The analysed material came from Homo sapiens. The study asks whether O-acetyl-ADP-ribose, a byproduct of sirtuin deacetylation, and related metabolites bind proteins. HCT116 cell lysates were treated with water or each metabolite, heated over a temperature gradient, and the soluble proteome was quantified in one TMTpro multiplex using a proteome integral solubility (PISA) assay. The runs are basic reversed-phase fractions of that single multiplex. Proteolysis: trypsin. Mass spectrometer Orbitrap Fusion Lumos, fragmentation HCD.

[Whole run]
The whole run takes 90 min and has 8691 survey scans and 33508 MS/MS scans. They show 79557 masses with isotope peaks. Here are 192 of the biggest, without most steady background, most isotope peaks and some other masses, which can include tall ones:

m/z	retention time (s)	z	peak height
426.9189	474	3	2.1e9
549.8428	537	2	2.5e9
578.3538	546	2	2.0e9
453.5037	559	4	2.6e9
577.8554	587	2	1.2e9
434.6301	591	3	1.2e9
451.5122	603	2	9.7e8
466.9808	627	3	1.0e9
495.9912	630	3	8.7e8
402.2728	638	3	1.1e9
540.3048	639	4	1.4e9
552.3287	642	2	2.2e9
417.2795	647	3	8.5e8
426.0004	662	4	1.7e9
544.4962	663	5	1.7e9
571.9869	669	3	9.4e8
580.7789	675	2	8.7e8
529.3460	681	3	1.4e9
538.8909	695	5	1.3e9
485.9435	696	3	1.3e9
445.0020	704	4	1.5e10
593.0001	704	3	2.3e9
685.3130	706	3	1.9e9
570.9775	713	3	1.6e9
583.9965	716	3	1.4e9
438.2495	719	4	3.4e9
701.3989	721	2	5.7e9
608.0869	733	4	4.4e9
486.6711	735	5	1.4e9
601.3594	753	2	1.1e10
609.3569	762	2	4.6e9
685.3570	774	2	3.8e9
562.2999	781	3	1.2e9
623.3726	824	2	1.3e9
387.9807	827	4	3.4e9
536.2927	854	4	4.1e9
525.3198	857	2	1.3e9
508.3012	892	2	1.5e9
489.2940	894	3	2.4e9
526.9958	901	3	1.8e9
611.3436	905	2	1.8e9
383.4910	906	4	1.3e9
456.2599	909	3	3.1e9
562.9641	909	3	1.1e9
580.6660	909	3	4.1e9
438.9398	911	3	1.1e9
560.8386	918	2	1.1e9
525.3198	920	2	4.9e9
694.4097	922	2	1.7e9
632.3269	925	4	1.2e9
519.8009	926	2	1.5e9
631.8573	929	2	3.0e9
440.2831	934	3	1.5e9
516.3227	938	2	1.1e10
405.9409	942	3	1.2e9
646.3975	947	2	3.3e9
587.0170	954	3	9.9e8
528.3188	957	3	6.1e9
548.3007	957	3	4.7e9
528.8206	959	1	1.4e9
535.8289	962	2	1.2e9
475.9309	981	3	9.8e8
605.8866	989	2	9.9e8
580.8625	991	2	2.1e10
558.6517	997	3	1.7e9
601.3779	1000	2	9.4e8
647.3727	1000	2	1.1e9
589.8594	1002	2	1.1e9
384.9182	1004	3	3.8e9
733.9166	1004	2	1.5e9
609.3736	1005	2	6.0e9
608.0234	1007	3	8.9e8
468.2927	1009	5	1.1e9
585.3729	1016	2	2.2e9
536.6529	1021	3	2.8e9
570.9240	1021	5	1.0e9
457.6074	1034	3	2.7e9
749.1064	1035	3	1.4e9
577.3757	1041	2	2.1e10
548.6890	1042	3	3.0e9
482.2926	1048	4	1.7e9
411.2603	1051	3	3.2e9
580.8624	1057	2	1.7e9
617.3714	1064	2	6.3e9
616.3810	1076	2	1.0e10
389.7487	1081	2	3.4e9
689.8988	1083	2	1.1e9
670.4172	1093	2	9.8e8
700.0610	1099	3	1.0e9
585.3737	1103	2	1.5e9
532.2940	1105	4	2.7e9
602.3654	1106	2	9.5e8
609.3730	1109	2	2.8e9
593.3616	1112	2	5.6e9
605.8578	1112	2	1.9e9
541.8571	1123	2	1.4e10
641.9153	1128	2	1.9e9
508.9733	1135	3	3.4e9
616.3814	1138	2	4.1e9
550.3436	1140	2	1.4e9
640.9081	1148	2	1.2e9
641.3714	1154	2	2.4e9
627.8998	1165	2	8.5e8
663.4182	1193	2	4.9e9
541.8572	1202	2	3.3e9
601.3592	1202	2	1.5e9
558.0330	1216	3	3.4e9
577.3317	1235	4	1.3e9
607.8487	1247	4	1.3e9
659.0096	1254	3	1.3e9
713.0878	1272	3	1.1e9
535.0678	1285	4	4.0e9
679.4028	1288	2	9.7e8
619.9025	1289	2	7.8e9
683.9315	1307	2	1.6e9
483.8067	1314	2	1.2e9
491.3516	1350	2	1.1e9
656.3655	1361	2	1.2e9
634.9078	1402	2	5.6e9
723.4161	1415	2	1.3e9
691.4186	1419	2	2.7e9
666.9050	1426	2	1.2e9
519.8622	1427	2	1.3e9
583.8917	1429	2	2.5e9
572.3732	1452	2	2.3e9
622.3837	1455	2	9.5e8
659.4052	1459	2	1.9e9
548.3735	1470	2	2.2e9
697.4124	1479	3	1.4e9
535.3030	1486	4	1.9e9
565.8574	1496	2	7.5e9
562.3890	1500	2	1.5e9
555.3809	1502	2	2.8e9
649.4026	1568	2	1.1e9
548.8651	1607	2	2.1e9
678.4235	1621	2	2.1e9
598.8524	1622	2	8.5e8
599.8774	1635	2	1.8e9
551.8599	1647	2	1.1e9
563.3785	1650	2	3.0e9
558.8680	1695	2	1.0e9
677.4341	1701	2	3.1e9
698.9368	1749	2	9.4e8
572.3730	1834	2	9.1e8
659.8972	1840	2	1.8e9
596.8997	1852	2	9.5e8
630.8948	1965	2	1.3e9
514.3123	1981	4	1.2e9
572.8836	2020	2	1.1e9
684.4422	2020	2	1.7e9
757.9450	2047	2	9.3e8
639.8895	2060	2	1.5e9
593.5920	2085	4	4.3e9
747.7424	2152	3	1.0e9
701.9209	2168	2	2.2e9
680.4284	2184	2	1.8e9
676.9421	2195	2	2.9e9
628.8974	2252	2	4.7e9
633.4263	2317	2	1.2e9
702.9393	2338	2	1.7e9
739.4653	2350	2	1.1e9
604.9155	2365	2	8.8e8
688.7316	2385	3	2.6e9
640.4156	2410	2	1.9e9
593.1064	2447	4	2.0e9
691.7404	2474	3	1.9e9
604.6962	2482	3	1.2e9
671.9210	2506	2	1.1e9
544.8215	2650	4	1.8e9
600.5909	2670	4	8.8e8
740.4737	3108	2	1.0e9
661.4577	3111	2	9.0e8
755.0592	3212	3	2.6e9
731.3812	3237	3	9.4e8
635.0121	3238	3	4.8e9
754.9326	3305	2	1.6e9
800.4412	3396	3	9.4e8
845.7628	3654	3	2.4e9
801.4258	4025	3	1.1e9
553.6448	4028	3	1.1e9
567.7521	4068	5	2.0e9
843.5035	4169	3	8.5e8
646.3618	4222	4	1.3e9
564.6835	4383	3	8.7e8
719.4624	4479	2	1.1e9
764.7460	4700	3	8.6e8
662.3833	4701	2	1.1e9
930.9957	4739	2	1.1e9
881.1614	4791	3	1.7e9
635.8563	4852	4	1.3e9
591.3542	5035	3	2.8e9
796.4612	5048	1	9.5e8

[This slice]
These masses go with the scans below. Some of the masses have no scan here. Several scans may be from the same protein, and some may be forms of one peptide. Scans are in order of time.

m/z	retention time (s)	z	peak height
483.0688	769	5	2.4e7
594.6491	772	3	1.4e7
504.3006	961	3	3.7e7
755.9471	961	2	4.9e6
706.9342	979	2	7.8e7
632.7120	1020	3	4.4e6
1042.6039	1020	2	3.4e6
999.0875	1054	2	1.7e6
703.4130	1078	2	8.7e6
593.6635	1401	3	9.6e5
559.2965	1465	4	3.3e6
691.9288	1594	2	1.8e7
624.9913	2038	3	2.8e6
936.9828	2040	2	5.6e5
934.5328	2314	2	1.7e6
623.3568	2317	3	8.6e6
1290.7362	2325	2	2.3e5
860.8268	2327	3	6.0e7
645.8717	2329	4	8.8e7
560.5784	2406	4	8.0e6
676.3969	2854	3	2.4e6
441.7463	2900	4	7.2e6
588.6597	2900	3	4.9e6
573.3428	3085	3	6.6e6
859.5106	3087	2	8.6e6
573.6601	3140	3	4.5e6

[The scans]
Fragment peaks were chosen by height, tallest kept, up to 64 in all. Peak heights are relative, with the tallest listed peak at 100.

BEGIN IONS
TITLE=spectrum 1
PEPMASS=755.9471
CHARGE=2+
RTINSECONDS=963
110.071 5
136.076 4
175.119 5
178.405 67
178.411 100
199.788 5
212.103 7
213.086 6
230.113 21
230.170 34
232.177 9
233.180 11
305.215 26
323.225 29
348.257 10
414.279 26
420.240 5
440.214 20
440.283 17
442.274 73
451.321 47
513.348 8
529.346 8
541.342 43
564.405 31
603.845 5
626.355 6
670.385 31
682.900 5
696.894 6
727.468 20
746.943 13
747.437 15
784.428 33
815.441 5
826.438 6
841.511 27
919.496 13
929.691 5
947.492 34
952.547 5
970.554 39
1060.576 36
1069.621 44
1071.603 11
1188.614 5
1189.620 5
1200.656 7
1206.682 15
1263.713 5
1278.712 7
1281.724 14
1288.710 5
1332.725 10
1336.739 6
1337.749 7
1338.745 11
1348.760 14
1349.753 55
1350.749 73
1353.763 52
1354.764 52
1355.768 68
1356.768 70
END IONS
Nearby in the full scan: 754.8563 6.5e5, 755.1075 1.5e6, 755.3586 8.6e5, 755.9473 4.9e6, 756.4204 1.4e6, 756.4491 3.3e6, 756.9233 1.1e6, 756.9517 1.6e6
First choice: [+304.2071]-HVENYLK[+304.2071] - firm
From: Delta(24)-sterol reductase (DHCR24, Q15392)
Matched peaks: 442.274 -> b1, 451.321 -> y1, 1069.621 -> y6, 541.342 -> b2, 970.554 -> y5, 1060.576 -> b6, 947.492 -> b5, 784.428 -> b4, 564.405 -> y2, 670.385 -> b3, 841.511 -> y4, 305.215 -> tag ion, 414.279 -> a1, 727.468 -> y3, 747.437 -> p-NH3 2+, 919.496 -> a5, 746.943 -> p-H2O 2+, 513.348 -> a2, 110.071 -> H immonium, 952.547 -> y5-H2O, 136.076 -> Y immonium

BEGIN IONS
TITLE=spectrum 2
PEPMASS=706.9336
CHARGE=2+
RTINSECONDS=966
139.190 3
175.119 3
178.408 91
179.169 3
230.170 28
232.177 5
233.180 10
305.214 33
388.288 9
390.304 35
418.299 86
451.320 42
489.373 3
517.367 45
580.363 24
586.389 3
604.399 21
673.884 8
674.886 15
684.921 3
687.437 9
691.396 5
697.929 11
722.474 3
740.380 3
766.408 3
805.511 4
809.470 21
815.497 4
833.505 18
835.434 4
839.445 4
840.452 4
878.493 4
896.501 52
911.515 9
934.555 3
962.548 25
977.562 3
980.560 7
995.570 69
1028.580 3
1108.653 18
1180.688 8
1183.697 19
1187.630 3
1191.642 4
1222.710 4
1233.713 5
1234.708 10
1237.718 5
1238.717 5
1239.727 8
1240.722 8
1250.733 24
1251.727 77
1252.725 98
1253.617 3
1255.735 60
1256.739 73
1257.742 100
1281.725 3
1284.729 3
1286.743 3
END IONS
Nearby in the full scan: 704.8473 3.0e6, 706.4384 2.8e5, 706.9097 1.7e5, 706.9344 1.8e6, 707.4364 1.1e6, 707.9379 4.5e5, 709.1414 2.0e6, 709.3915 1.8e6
First choice: [+304.2071]-IVSTQEK[+304.2071] - fair
From: Dipeptidyl peptidase 9 (DPP9, Q86TI2), if the peptide is right
Matched peaks: 418.299 -> b1, 995.570 -> y6, 896.501 -> y5, 517.367 -> b2, 451.320 -> y1, 390.304 -> a1, 305.214 -> tag ion, 962.548 -> b6, 580.363 -> y2, 604.399 -> b3, 809.470 -> y4, 833.505 -> b5, 697.929 -> p-H2O 2+, 687.437 -> b4-H2O, 691.396 -> y3-NH3, 805.511 -> a5, 878.493 -> y5-H2O, 815.497 -> b5-H2O, 489.373 -> a2, 586.389 -> b3-H2O, 977.562 -> y6-H2O, 934.555 -> a6

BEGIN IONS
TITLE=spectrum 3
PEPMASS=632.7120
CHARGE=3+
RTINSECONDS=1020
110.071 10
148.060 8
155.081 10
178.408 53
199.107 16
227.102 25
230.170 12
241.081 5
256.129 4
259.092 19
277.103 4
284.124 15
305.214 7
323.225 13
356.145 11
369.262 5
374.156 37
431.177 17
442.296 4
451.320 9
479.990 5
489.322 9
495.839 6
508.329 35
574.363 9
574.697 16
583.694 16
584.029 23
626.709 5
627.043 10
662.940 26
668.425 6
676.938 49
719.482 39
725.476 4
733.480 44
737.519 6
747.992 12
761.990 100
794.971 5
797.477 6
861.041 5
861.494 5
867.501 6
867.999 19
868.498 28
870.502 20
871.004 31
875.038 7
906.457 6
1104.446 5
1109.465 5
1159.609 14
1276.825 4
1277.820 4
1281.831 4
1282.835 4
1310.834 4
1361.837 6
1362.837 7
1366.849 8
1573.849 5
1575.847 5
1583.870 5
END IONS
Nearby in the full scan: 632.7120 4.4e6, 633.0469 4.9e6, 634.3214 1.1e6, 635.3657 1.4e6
First choice: [+304.2071]-K[+304.2071]PRPPPALGPEE - firm
From: Protein SET (SET, Q01105)
Matched peaks: 761.990 -> b9 2+, 676.938 -> b7 2+, 733.480 -> b8 2+, 374.156 -> y3, 259.092 -> y2-H2O, 431.177 -> y4, 284.124 -> int GPE, 1159.609 -> y11, 356.145 -> y3-H2O, 627.043 -> p-H2O 3+ 13C, 148.060 -> y1, 875.038 -> b11 2+, 305.214 -> tag ion, 737.519 -> b1, 668.425 -> b7-NH3 2+, 495.839 -> b3 2+, 906.457 -> y9, 626.709 -> p-H2O 3+, 369.262 -> b1 2+, 1282.835 -> b6 13C, 277.103 -> y2, 1281.831 -> b6

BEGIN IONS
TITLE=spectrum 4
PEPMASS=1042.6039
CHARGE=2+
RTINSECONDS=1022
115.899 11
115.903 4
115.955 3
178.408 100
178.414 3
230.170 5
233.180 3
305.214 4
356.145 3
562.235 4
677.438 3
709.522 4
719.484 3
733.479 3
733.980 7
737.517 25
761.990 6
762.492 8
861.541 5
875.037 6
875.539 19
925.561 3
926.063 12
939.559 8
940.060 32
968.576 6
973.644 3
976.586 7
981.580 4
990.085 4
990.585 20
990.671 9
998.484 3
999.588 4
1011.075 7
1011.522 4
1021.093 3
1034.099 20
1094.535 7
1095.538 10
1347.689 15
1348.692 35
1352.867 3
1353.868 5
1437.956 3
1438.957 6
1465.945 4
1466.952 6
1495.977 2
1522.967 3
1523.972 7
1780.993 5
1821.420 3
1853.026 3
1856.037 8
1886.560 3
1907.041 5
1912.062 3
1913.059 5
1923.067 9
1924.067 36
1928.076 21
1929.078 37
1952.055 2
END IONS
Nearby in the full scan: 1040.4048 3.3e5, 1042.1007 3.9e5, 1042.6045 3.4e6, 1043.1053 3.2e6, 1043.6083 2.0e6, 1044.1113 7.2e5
Compared with scan 3, this peptide measures about 188.08 Da heavier. Recurring here: that scan's b1, b8 2+, b9 2+ and b11 2+. Moved by the same mass: that scan's y3 to 562.235 (y5 here), y9 to 1094.535 (y11 here), y11 to 1347.689 (y13 here).
First choice: [+304.2071]-K[+304.2071]PRPPPALGPEETS - firm
From: Protein SET (SET, Q01105)
Matched peaks: 737.517 -> b1, 1034.099 -> p-NH3 2+, 1347.689 -> y13, 1095.538 -> y11 13C, 990.671 -> b3, 762.492 -> b9 2+ 13C, 939.559 -> b12 2+, 1094.535 -> y11, 875.037 -> b11 2+, 1466.952 -> b8 13C, 761.990 -> b9 2+, 990.085 -> b13 2+, 562.235 -> y5, 709.522 -> a1, 1465.945 -> b8, 305.214 -> tag ion, 1522.967 -> b9, 356.145 -> int PEE, 733.479 -> b8 2+, 1437.956 -> a8, 1352.867 -> b7, 973.644 -> b3-NH3

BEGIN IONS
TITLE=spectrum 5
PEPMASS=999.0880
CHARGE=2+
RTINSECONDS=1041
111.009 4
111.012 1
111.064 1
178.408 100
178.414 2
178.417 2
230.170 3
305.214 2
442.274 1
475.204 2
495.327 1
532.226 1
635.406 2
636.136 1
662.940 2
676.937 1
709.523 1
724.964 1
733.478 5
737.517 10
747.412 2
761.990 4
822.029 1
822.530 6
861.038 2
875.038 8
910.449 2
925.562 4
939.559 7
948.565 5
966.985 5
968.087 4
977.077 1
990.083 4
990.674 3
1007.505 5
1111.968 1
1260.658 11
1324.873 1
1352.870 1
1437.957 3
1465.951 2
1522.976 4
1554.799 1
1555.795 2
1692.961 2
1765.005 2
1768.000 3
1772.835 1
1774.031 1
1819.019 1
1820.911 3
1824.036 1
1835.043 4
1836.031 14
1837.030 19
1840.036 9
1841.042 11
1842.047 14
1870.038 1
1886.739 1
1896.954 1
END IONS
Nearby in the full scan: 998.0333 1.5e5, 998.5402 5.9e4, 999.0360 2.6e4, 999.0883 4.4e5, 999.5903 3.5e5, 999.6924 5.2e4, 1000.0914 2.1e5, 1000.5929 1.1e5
Compared with scan 4, this peptide measures about 87.03 Da lighter. Shared peaks include scan 4's b3, b7, b8, b8 2+, b9, b9 2+, b11 2+ and b12 2+. Shifted by that mass: that scan's y5 to 475.204 (y4 here), y11 to 1007.505 (y10 here), y13 to 1260.658 (y12 here).
First choice: [+304.2071]-K[+304.2071]PRPPPALGPEET - firm
From: Protein SET (SET, Q01105)
Matched peaks: 1260.658 -> y12, 737.517 -> b1, 875.038 -> b11 2+, 939.559 -> b12 2+, 1007.505 -> y10, 733.478 -> b8 2+, 761.990 -> b9 2+, 990.083 -> p-H2O 2+, 1522.976 -> b9, 990.674 -> b3, 1437.957 -> a8, 1465.951 -> b8, 910.449 -> y9, 475.204 -> y4, 305.214 -> tag ion, 676.937 -> b7 2+, 1324.873 -> a7, 1352.870 -> b7, 724.964 -> b8-NH3 2+, 709.523 -> a1, 532.226 -> y5

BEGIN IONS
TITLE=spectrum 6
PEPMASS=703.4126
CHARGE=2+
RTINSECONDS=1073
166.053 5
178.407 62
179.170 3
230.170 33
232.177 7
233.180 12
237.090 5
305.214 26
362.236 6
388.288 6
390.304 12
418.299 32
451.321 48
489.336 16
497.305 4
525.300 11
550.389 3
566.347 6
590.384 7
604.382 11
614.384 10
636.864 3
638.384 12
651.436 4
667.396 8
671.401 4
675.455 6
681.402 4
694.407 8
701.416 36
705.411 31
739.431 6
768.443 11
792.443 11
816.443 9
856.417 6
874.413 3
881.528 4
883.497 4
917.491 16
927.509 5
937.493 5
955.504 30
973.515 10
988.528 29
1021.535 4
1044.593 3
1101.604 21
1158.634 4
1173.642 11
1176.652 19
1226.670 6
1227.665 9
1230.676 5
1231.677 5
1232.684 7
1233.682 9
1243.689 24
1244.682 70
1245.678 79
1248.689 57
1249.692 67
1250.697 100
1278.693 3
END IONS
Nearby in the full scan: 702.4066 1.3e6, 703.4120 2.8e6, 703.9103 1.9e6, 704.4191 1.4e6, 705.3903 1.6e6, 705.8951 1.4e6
First choice: [+304.2071]-GYLTTDK[+304.2071] - good
From: N-acetylglucosamine-1-phosphotransferase subunits alpha/beta (GNPTAB, Q3T906)
Matched peaks: 451.321 -> y1, 955.504 -> b6, 305.214 -> tag ion, 638.384 -> b3, 525.300 -> b2, 768.443 -> y4, 694.407 -> p-H2O 2+, 667.396 -> y3, 739.431 -> b4, 362.236 -> b1, 566.347 -> y2, 927.509 -> a6, 937.493 -> b6-H2O, 881.528 -> y5, 497.305 -> a2, 1044.593 -> y6

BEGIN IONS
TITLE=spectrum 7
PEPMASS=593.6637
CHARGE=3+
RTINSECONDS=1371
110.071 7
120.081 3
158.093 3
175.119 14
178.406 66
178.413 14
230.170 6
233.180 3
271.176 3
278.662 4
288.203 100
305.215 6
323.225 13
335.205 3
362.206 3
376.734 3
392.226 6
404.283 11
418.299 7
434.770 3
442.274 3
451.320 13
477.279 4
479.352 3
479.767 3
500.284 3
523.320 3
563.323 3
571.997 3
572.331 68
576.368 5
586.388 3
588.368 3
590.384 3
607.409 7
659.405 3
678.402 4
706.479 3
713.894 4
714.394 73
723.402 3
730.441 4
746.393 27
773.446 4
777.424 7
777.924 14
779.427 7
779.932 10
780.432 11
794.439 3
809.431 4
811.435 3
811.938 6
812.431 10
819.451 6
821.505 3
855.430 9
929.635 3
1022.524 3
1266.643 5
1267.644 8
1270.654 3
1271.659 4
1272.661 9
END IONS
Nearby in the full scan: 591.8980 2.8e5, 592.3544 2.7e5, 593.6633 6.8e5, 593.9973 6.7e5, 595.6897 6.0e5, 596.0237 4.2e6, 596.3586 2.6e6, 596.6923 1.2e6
First choice: [+304.2071]-TLGM[+15.9949]AISERPDLR - firm
From: RRP12-like protein (RRP12, Q5JTH9)
Matched peaks: 288.203 -> y2, 572.331 -> p-CH4SO 3+, 746.393 -> b11 2+, 175.119 -> y1, 855.430 -> y7-NH3, 305.215 -> tag ion, 576.368 -> b3, 730.441 -> b5-CH4SO, 659.405 -> b4-CH4SO, 794.439 -> b5, 271.176 -> y2-NH3, 500.284 -> y4, 158.093 -> y1-NH3, 723.402 -> b4

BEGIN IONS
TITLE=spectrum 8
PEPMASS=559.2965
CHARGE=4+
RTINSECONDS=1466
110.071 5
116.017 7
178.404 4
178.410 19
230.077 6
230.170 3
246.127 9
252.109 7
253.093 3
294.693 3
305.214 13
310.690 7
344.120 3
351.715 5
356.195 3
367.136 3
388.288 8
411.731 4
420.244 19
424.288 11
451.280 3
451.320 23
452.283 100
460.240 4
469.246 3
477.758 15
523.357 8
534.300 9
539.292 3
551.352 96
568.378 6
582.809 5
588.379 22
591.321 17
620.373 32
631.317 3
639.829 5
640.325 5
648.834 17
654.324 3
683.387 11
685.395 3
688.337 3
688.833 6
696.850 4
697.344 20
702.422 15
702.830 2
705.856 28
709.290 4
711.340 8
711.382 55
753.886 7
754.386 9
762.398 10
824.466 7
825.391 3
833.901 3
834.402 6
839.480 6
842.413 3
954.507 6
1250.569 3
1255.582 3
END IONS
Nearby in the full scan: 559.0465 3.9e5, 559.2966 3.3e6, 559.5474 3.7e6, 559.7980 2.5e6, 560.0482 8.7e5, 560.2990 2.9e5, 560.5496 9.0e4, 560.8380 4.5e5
First choice: [+304.2071]-FVC[+57.0215]LNDNIDHNHK[+304.2071] - firm
From: N-acetylglucosamine-1-phosphotransferase subunits alpha/beta (GNPTAB, Q3T906)
Matched peaks: 452.283 -> b1, 551.352 -> b2, 711.382 -> b3, 705.856 -> y9 2+, 451.320 -> y1, 588.379 -> y2, 697.344 -> y9-NH3 2+, 420.244 -> y4 2+, 591.321 -> y7 2+, 648.834 -> y8 2+, 477.758 -> y5 2+, 702.422 -> y3, 305.214 -> tag ion, 424.288 -> a1, 683.387 -> a3, 762.398 -> y10 2+, 754.386 -> y10-NH3 2+ 13C, 534.300 -> y6 2+, 523.357 -> a2, 252.109 -> int HN, 753.886 -> y10-NH3 2+, 824.466 -> b4, 230.077 -> int ND, 954.507 -> y5, 839.480 -> y4, 834.402 -> y11-NH3 2+ 13C, 110.071 -> H immonium, 640.325 -> y8-NH3 2+, 351.715 -> y3 2+, 582.809 -> y7-NH3 2+, 639.829 -> y8-H2O 2+, 411.731 -> y4-NH3 2+, 696.850 -> y9-H2O 2+, 842.413 -> y11 2+, 253.093 -> int DH, 833.901 -> y11-NH3 2+, 344.120 -> int NDN, 685.395 -> y3-NH3, 294.693 -> y2 2+, 367.136 -> int DHN, 469.246 -> y5-NH3 2+

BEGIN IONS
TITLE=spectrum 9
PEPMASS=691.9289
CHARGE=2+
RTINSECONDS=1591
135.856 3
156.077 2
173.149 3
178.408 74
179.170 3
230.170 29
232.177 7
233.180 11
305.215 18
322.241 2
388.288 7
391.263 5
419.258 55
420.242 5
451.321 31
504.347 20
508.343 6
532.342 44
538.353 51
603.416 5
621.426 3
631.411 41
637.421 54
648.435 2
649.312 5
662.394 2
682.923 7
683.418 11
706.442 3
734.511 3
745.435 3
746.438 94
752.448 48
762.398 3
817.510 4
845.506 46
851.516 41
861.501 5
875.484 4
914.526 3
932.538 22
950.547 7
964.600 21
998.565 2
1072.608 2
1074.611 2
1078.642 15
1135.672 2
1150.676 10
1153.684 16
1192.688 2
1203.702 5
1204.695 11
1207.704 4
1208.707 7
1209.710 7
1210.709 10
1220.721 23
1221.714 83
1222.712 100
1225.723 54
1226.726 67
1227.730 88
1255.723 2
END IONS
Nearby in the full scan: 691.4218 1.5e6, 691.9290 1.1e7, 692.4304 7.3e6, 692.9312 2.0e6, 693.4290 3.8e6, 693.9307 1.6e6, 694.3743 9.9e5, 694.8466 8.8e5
First choice: [+304.2071]-NIVDVSK[+304.2071] - firm
From: Magnesium-dependent phosphatase 1 (MDP1, Q86V88)
Matched peaks: 746.438 -> b4, 419.258 -> b1, 637.421 -> y3, 538.353 -> y2, 752.448 -> y4, 845.506 -> b5, 532.342 -> b2, 851.516 -> y5, 631.411 -> b3, 451.321 -> y1, 932.538 -> b6, 964.600 -> y6, 504.347 -> a2, 305.215 -> tag ion, 683.418 -> p-NH3 2+, 682.923 -> p-H2O 2+, 603.416 -> a3, 391.263 -> a1, 817.510 -> a5, 914.526 -> b6-H2O

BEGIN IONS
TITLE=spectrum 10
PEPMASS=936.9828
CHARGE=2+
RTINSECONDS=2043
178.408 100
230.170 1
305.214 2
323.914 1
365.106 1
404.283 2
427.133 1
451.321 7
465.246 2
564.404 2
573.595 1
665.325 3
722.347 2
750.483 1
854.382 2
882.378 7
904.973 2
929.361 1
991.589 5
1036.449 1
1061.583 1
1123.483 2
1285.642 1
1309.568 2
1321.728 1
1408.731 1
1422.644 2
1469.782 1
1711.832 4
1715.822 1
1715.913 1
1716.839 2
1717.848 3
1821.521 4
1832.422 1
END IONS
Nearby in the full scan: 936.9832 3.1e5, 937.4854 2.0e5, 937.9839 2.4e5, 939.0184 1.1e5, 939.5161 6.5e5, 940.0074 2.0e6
First choice: [+304.2071]-C[+57.0215]AEGC[+57.0215]PGSWIK[+304.2071] - firm
From: N-acetylglucosamine-1-phosphotransferase subunits alpha/beta (GNPTAB, Q3T906)
Matched peaks: 451.321 -> y1, 882.378 -> b5, 991.589 -> y6, 665.325 -> b3, 465.246 -> b1, 1123.483 -> b8, 1422.644 -> b10, 722.347 -> b4, 564.404 -> y2, 1309.568 -> b9, 854.382 -> a5, 305.214 -> tag ion, 750.483 -> y3, 1408.731 -> y10, 1036.449 -> b7

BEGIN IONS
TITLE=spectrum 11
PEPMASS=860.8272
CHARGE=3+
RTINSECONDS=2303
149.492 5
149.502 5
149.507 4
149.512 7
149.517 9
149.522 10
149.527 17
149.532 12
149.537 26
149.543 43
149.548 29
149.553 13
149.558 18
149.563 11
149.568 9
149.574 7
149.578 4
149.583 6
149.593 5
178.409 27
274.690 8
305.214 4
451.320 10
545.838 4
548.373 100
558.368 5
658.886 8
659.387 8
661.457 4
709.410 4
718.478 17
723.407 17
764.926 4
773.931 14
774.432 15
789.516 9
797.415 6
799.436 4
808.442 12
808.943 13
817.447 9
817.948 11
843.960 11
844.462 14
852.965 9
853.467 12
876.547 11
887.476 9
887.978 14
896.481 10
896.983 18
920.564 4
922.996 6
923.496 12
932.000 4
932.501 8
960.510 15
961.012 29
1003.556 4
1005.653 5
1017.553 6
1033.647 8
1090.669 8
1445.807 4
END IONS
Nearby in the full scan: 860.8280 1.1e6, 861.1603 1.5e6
First choice: [+304.2071]-PRPPPALGPEETSASAGLPK[+304.2071] - firm
From: Protein SET (SET, Q01105)
Matched peaks: 548.373 -> y2, 961.012 -> b17 2+ 13C, 896.983 -> b15 2+ 13C, 718.478 -> y4, 723.407 -> b11 2+, 960.510 -> b17 2+, 774.432 -> b12 2+ 13C, 773.931 -> b12 2+, 887.978 -> b15-H2O 2+ 13C, 844.462 -> b14-H2O 2+ 13C, 808.943 -> b13-H2O 2+ 13C, 853.467 -> b14 2+ 13C, 923.496 -> b16-H2O 2+ 13C, 808.442 -> b13-H2O 2+, 876.547 -> y6, 843.960 -> b14-H2O 2+, 817.948 -> b13 2+ 13C, 896.481 -> b15 2+, 451.320 -> y1, 817.447 -> b13 2+, 887.476 -> b15-H2O 2+, 852.965 -> b14 2+, 789.516 -> y5, 659.387 -> b10 2+ 13C, 1033.647 -> b7, 1090.669 -> b8, 274.690 -> y2 2+, 658.886 -> b10 2+, 932.501 -> b16 2+ 13C, 922.996 -> b16-H2O 2+, 558.368 -> b2, 1005.653 -> a7, 764.926 -> b12-H2O 2+, 920.564 -> b6, 932.000 -> b16 2+, 661.457 -> y3, 545.838 -> b8 2+, 305.214 -> tag ion, 1445.807 -> b11

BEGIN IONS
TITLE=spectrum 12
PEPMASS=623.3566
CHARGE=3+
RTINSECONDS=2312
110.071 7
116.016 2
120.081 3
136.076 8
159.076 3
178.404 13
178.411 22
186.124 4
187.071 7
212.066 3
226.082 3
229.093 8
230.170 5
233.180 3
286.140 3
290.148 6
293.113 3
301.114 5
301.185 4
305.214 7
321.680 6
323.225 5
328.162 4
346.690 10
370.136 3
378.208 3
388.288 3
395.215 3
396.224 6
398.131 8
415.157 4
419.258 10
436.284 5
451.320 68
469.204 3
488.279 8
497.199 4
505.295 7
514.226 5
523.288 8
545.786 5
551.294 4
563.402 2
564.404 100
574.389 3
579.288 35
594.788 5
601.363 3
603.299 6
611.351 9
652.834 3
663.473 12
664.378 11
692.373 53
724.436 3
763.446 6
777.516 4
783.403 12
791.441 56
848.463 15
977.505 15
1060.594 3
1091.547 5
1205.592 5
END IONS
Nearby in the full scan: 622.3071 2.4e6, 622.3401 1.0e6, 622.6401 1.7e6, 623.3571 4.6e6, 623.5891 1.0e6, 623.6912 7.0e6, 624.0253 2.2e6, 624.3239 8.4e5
First choice: [+304.2071]-NC[+57.0215]LVGENNVLK[+304.2071] - firm
From: Tyrosine-protein kinase Fer (FER, P16591)
Matched peaks: 564.404 -> y2, 451.320 -> y1, 791.441 -> b4, 692.373 -> b3, 579.288 -> b2, 977.505 -> b6, 848.463 -> b5, 663.473 -> y3, 664.378 -> a3, 419.258 -> b1, 229.093 -> int NN, 187.071 -> int GE, 305.214 -> tag ion, 763.446 -> a4, 1205.592 -> b8, 1091.547 -> b7, 301.114 -> int GEN, 415.157 -> int GENN, 551.294 -> a2, 777.516 -> y4, 328.162 -> int NNV, 1060.594 -> y7-NH3, 159.076 -> int GE-CO, 286.140 -> int VGE

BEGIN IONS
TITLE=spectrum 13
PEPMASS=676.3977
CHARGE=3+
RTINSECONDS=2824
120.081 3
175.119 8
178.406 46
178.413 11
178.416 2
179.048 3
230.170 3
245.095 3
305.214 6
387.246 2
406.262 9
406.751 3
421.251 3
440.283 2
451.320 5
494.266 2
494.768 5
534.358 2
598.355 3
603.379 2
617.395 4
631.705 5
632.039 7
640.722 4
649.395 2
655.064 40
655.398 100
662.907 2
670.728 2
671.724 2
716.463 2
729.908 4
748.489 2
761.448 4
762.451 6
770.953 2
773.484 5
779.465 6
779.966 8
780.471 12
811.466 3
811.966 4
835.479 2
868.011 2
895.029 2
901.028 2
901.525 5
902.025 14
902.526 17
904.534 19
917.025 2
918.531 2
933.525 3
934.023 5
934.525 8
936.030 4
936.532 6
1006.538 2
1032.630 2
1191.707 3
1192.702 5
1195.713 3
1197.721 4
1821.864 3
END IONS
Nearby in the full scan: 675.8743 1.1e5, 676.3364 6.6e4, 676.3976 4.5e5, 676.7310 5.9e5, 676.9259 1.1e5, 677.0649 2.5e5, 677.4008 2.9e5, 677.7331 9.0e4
First choice: [+304.2071]-TPLGSAM[+15.9949]LRPNPILAR - good
From: NF-kappa-B inhibitor beta (NFKBIB, Q15653)
Matched peaks: 655.064 -> p-CH4SO 3+, 780.471 -> y7, 406.262 -> b1, 779.966 -> y15-CH4SO 2+ 13C, 175.119 -> y1, 305.214 -> tag ion, 779.465 -> y15-CH4SO 2+, 729.908 -> b11 2+, 811.966 -> y15 2+ 13C, 811.466 -> y15 2+, 1032.630 -> y9-NH3, 918.531 -> b15-NH3 2+, 670.728 -> p-NH3 3+

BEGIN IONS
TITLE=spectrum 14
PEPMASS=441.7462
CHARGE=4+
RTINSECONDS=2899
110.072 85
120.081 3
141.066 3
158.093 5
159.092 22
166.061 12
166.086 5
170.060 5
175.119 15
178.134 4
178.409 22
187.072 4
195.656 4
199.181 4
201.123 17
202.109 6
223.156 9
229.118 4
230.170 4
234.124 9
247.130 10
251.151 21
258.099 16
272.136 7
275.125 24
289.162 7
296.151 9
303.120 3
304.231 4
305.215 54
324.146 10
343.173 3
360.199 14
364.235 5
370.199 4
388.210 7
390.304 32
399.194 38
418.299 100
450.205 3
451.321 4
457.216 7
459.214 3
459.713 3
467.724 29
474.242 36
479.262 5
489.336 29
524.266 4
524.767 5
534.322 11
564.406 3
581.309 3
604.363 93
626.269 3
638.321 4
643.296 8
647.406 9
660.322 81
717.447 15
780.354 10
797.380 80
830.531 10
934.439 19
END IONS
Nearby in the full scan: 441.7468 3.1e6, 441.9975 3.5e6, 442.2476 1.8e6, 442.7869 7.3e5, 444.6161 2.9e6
First choice: [+304.2071]-LADIIHHWNANR - firm
From: Afadin (AFDN, P55196)
Matched peaks: 418.299 -> b1, 604.363 -> b3, 110.072 -> H immonium, 660.322 -> y5, 797.380 -> y6, 305.215 -> tag ion, 399.194 -> y6 2+, 474.242 -> y4, 390.304 -> a1, 467.724 -> y7 2+, 489.336 -> b2, 275.125 -> int HH, 159.092 -> W immonium, 251.151 -> int IH, 934.439 -> y7, 201.123 -> int DI-CO, 717.447 -> b4, 175.119 -> y1, 360.199 -> y3, 830.531 -> b5, 780.354 -> y6-NH3, 247.130 -> int HH-CO, 324.146 -> int HW, 296.151 -> int HW-CO, 223.156 -> int IH-CO, 643.296 -> y5-NH3, 272.136 -> y2-NH3, 457.216 -> y4-NH3, 289.162 -> y2, 388.210 -> int IHH, 364.235 -> int IIH, 524.767 -> y8 2+ 13C, 158.093 -> y1-NH3, 479.262 -> int DIIH, 524.266 -> y8 2+, 187.072 -> int AD, 229.118 -> int DI, 638.321 -> y10 2+, 459.713 -> y7-NH3 2+ 13C, 459.214 -> y7-NH3 2+, 343.173 -> y3-NH3

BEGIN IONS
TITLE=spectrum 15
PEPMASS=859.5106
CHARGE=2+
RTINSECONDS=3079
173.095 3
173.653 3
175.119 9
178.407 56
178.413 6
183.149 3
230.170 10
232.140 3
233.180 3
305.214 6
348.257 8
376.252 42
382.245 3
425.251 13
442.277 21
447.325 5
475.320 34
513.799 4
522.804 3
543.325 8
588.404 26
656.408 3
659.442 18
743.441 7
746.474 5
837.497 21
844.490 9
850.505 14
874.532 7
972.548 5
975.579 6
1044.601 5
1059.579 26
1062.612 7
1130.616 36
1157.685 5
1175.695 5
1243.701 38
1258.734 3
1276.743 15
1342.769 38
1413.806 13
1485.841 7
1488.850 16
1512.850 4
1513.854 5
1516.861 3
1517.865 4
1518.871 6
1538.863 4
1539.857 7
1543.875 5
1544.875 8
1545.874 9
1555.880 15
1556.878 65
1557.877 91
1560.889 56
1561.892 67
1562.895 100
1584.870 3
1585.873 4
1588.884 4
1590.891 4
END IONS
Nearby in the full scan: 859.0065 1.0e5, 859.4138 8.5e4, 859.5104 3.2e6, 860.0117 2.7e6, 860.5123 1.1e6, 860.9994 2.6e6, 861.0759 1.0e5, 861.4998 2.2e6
First choice: [+304.2071]-AVLASQTSLTPLGR - firm
From: Syntaxin-binding protein 4 (STXBP4, Q6ZWJ1)
Matched peaks: 376.252 -> b1, 1243.701 -> y12, 1342.769 -> y13, 1130.616 -> y11, 475.320 -> b2, 588.404 -> b3, 1059.579 -> y10, 442.277 -> y4, 659.442 -> b4, 1276.743 -> b10, 850.505 -> p-H2O 2+, 425.251 -> y4-NH3, 844.490 -> y8, 175.119 -> y1, 543.325 -> y5, 348.257 -> a1, 743.441 -> y7, 874.532 -> b6, 1062.612 -> b8, 975.579 -> b7, 305.214 -> tag ion, 1157.685 -> b9-H2O, 447.325 -> a2, 746.474 -> b5, 972.548 -> y9, 1044.601 -> b8-H2O, 1175.695 -> b9, 1258.734 -> b10-H2O, 656.408 -> y6, 232.140 -> y2

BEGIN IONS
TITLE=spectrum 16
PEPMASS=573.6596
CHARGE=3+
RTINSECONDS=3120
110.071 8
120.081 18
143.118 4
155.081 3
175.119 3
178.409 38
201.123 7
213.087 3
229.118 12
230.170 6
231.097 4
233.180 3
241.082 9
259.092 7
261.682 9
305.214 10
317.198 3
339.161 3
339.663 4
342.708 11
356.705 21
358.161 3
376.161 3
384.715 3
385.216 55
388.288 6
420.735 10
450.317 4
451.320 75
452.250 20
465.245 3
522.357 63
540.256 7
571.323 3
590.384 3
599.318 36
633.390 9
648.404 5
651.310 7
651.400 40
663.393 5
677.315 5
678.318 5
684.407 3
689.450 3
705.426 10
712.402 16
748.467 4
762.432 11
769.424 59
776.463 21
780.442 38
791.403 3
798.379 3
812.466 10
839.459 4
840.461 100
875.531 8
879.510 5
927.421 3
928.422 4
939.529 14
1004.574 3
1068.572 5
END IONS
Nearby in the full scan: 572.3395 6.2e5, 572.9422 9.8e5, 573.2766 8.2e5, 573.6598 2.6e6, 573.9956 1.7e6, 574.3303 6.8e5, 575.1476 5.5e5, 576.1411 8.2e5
First choice: [+304.2071]-MIGVSFEEAK[+304.2071] - fair
From: Syntaxin-binding protein 4 (STXBP4, Q6ZWJ1), if the peptide is right
Matched peaks: 451.320 -> y1, 522.357 -> y2, 651.400 -> y3, 780.442 -> y4, 120.081 -> F immonium, 939.529 -> b6, 762.432 -> y4-H2O, 705.426 -> b4, 305.214 -> tag ion, 261.682 -> y2 2+, 633.390 -> y3-H2O, 1068.572 -> b7, 317.198 -> y3-H2O 2+

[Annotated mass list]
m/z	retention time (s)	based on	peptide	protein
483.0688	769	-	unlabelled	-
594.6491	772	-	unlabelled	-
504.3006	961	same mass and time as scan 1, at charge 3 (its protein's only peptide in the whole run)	[+304.2071]-HVENYLK[+304.2071]	DHCR24 (rests on one peptide)
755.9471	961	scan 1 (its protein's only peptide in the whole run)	[+304.2071]-HVENYLK[+304.2071]	DHCR24 (rests on one peptide)
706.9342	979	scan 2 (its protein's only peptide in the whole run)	[+304.2071]-IVSTQEK[+304.2071] (uncertain)	DPP9, if the peptide is right (rests on one peptide)
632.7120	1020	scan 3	[+304.2071]-K[+304.2071]PRPPPALGPEE	SET
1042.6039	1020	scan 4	[+304.2071]-K[+304.2071]PRPPPALGPEETS	SET
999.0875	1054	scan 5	[+304.2071]-K[+304.2071]PRPPPALGPEET	SET
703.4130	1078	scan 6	[+304.2071]-GYLTTDK[+304.2071]	GNPTAB
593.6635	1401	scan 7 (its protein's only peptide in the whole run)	[+304.2071]-TLGM[+15.9949]AISERPDLR	RRP12 (rests on one peptide)
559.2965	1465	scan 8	[+304.2071]-FVC[+57.0215]LNDNIDHNHK[+304.2071]	GNPTAB
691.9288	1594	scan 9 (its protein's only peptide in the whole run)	[+304.2071]-NIVDVSK[+304.2071]	MDP1 (rests on one peptide)
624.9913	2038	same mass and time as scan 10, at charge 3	[+304.2071]-C[+57.0215]AEGC[+57.0215]PGSWIK[+304.2071]	GNPTAB
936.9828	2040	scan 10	[+304.2071]-C[+57.0215]AEGC[+57.0215]PGSWIK[+304.2071]	GNPTAB
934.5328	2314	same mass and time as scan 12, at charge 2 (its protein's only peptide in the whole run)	[+304.2071]-NC[+57.0215]LVGENNVLK[+304.2071]	FER (rests on one peptide)
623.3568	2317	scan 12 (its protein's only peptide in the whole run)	[+304.2071]-NC[+57.0215]LVGENNVLK[+304.2071]	FER (rests on one peptide)
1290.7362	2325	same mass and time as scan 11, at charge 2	[+304.2071]-PRPPPALGPEETSASAGLPK[+304.2071]	SET
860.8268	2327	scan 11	[+304.2071]-PRPPPALGPEETSASAGLPK[+304.2071]	SET
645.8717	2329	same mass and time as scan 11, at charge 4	[+304.2071]-PRPPPALGPEETSASAGLPK[+304.2071]	SET
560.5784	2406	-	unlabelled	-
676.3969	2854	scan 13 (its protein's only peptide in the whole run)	[+304.2071]-TPLGSAM[+15.9949]LRPNPILAR	NFKBIB (rests on one peptide)
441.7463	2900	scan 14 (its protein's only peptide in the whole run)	[+304.2071]-LADIIHHWNANR	AFDN (rests on one peptide)
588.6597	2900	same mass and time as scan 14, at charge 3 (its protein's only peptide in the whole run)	[+304.2071]-LADIIHHWNANR	AFDN (rests on one peptide)
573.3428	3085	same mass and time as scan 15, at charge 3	[+304.2071]-AVLASQTSLTPLGR	STXBP4
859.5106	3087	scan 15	[+304.2071]-AVLASQTSLTPLGR	STXBP4
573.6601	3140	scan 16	[+304.2071]-MIGVSFEEAK[+304.2071] (uncertain)	STXBP4, if the peptide is right

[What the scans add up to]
- Scans 3, 4, 5 and 11: 4 peptides of Protein SET (SET, Q01105). These scans cover residues 15-35 of its 290 residues.
- Scans 6, 8 and 10: 3 peptides of N-acetylglucosamine-1-phosphotransferase subunits alpha/beta (GNPTAB, Q3T906). These scans cover residues 210-216, 438-448 and 1147-1159 of its 1256 residues.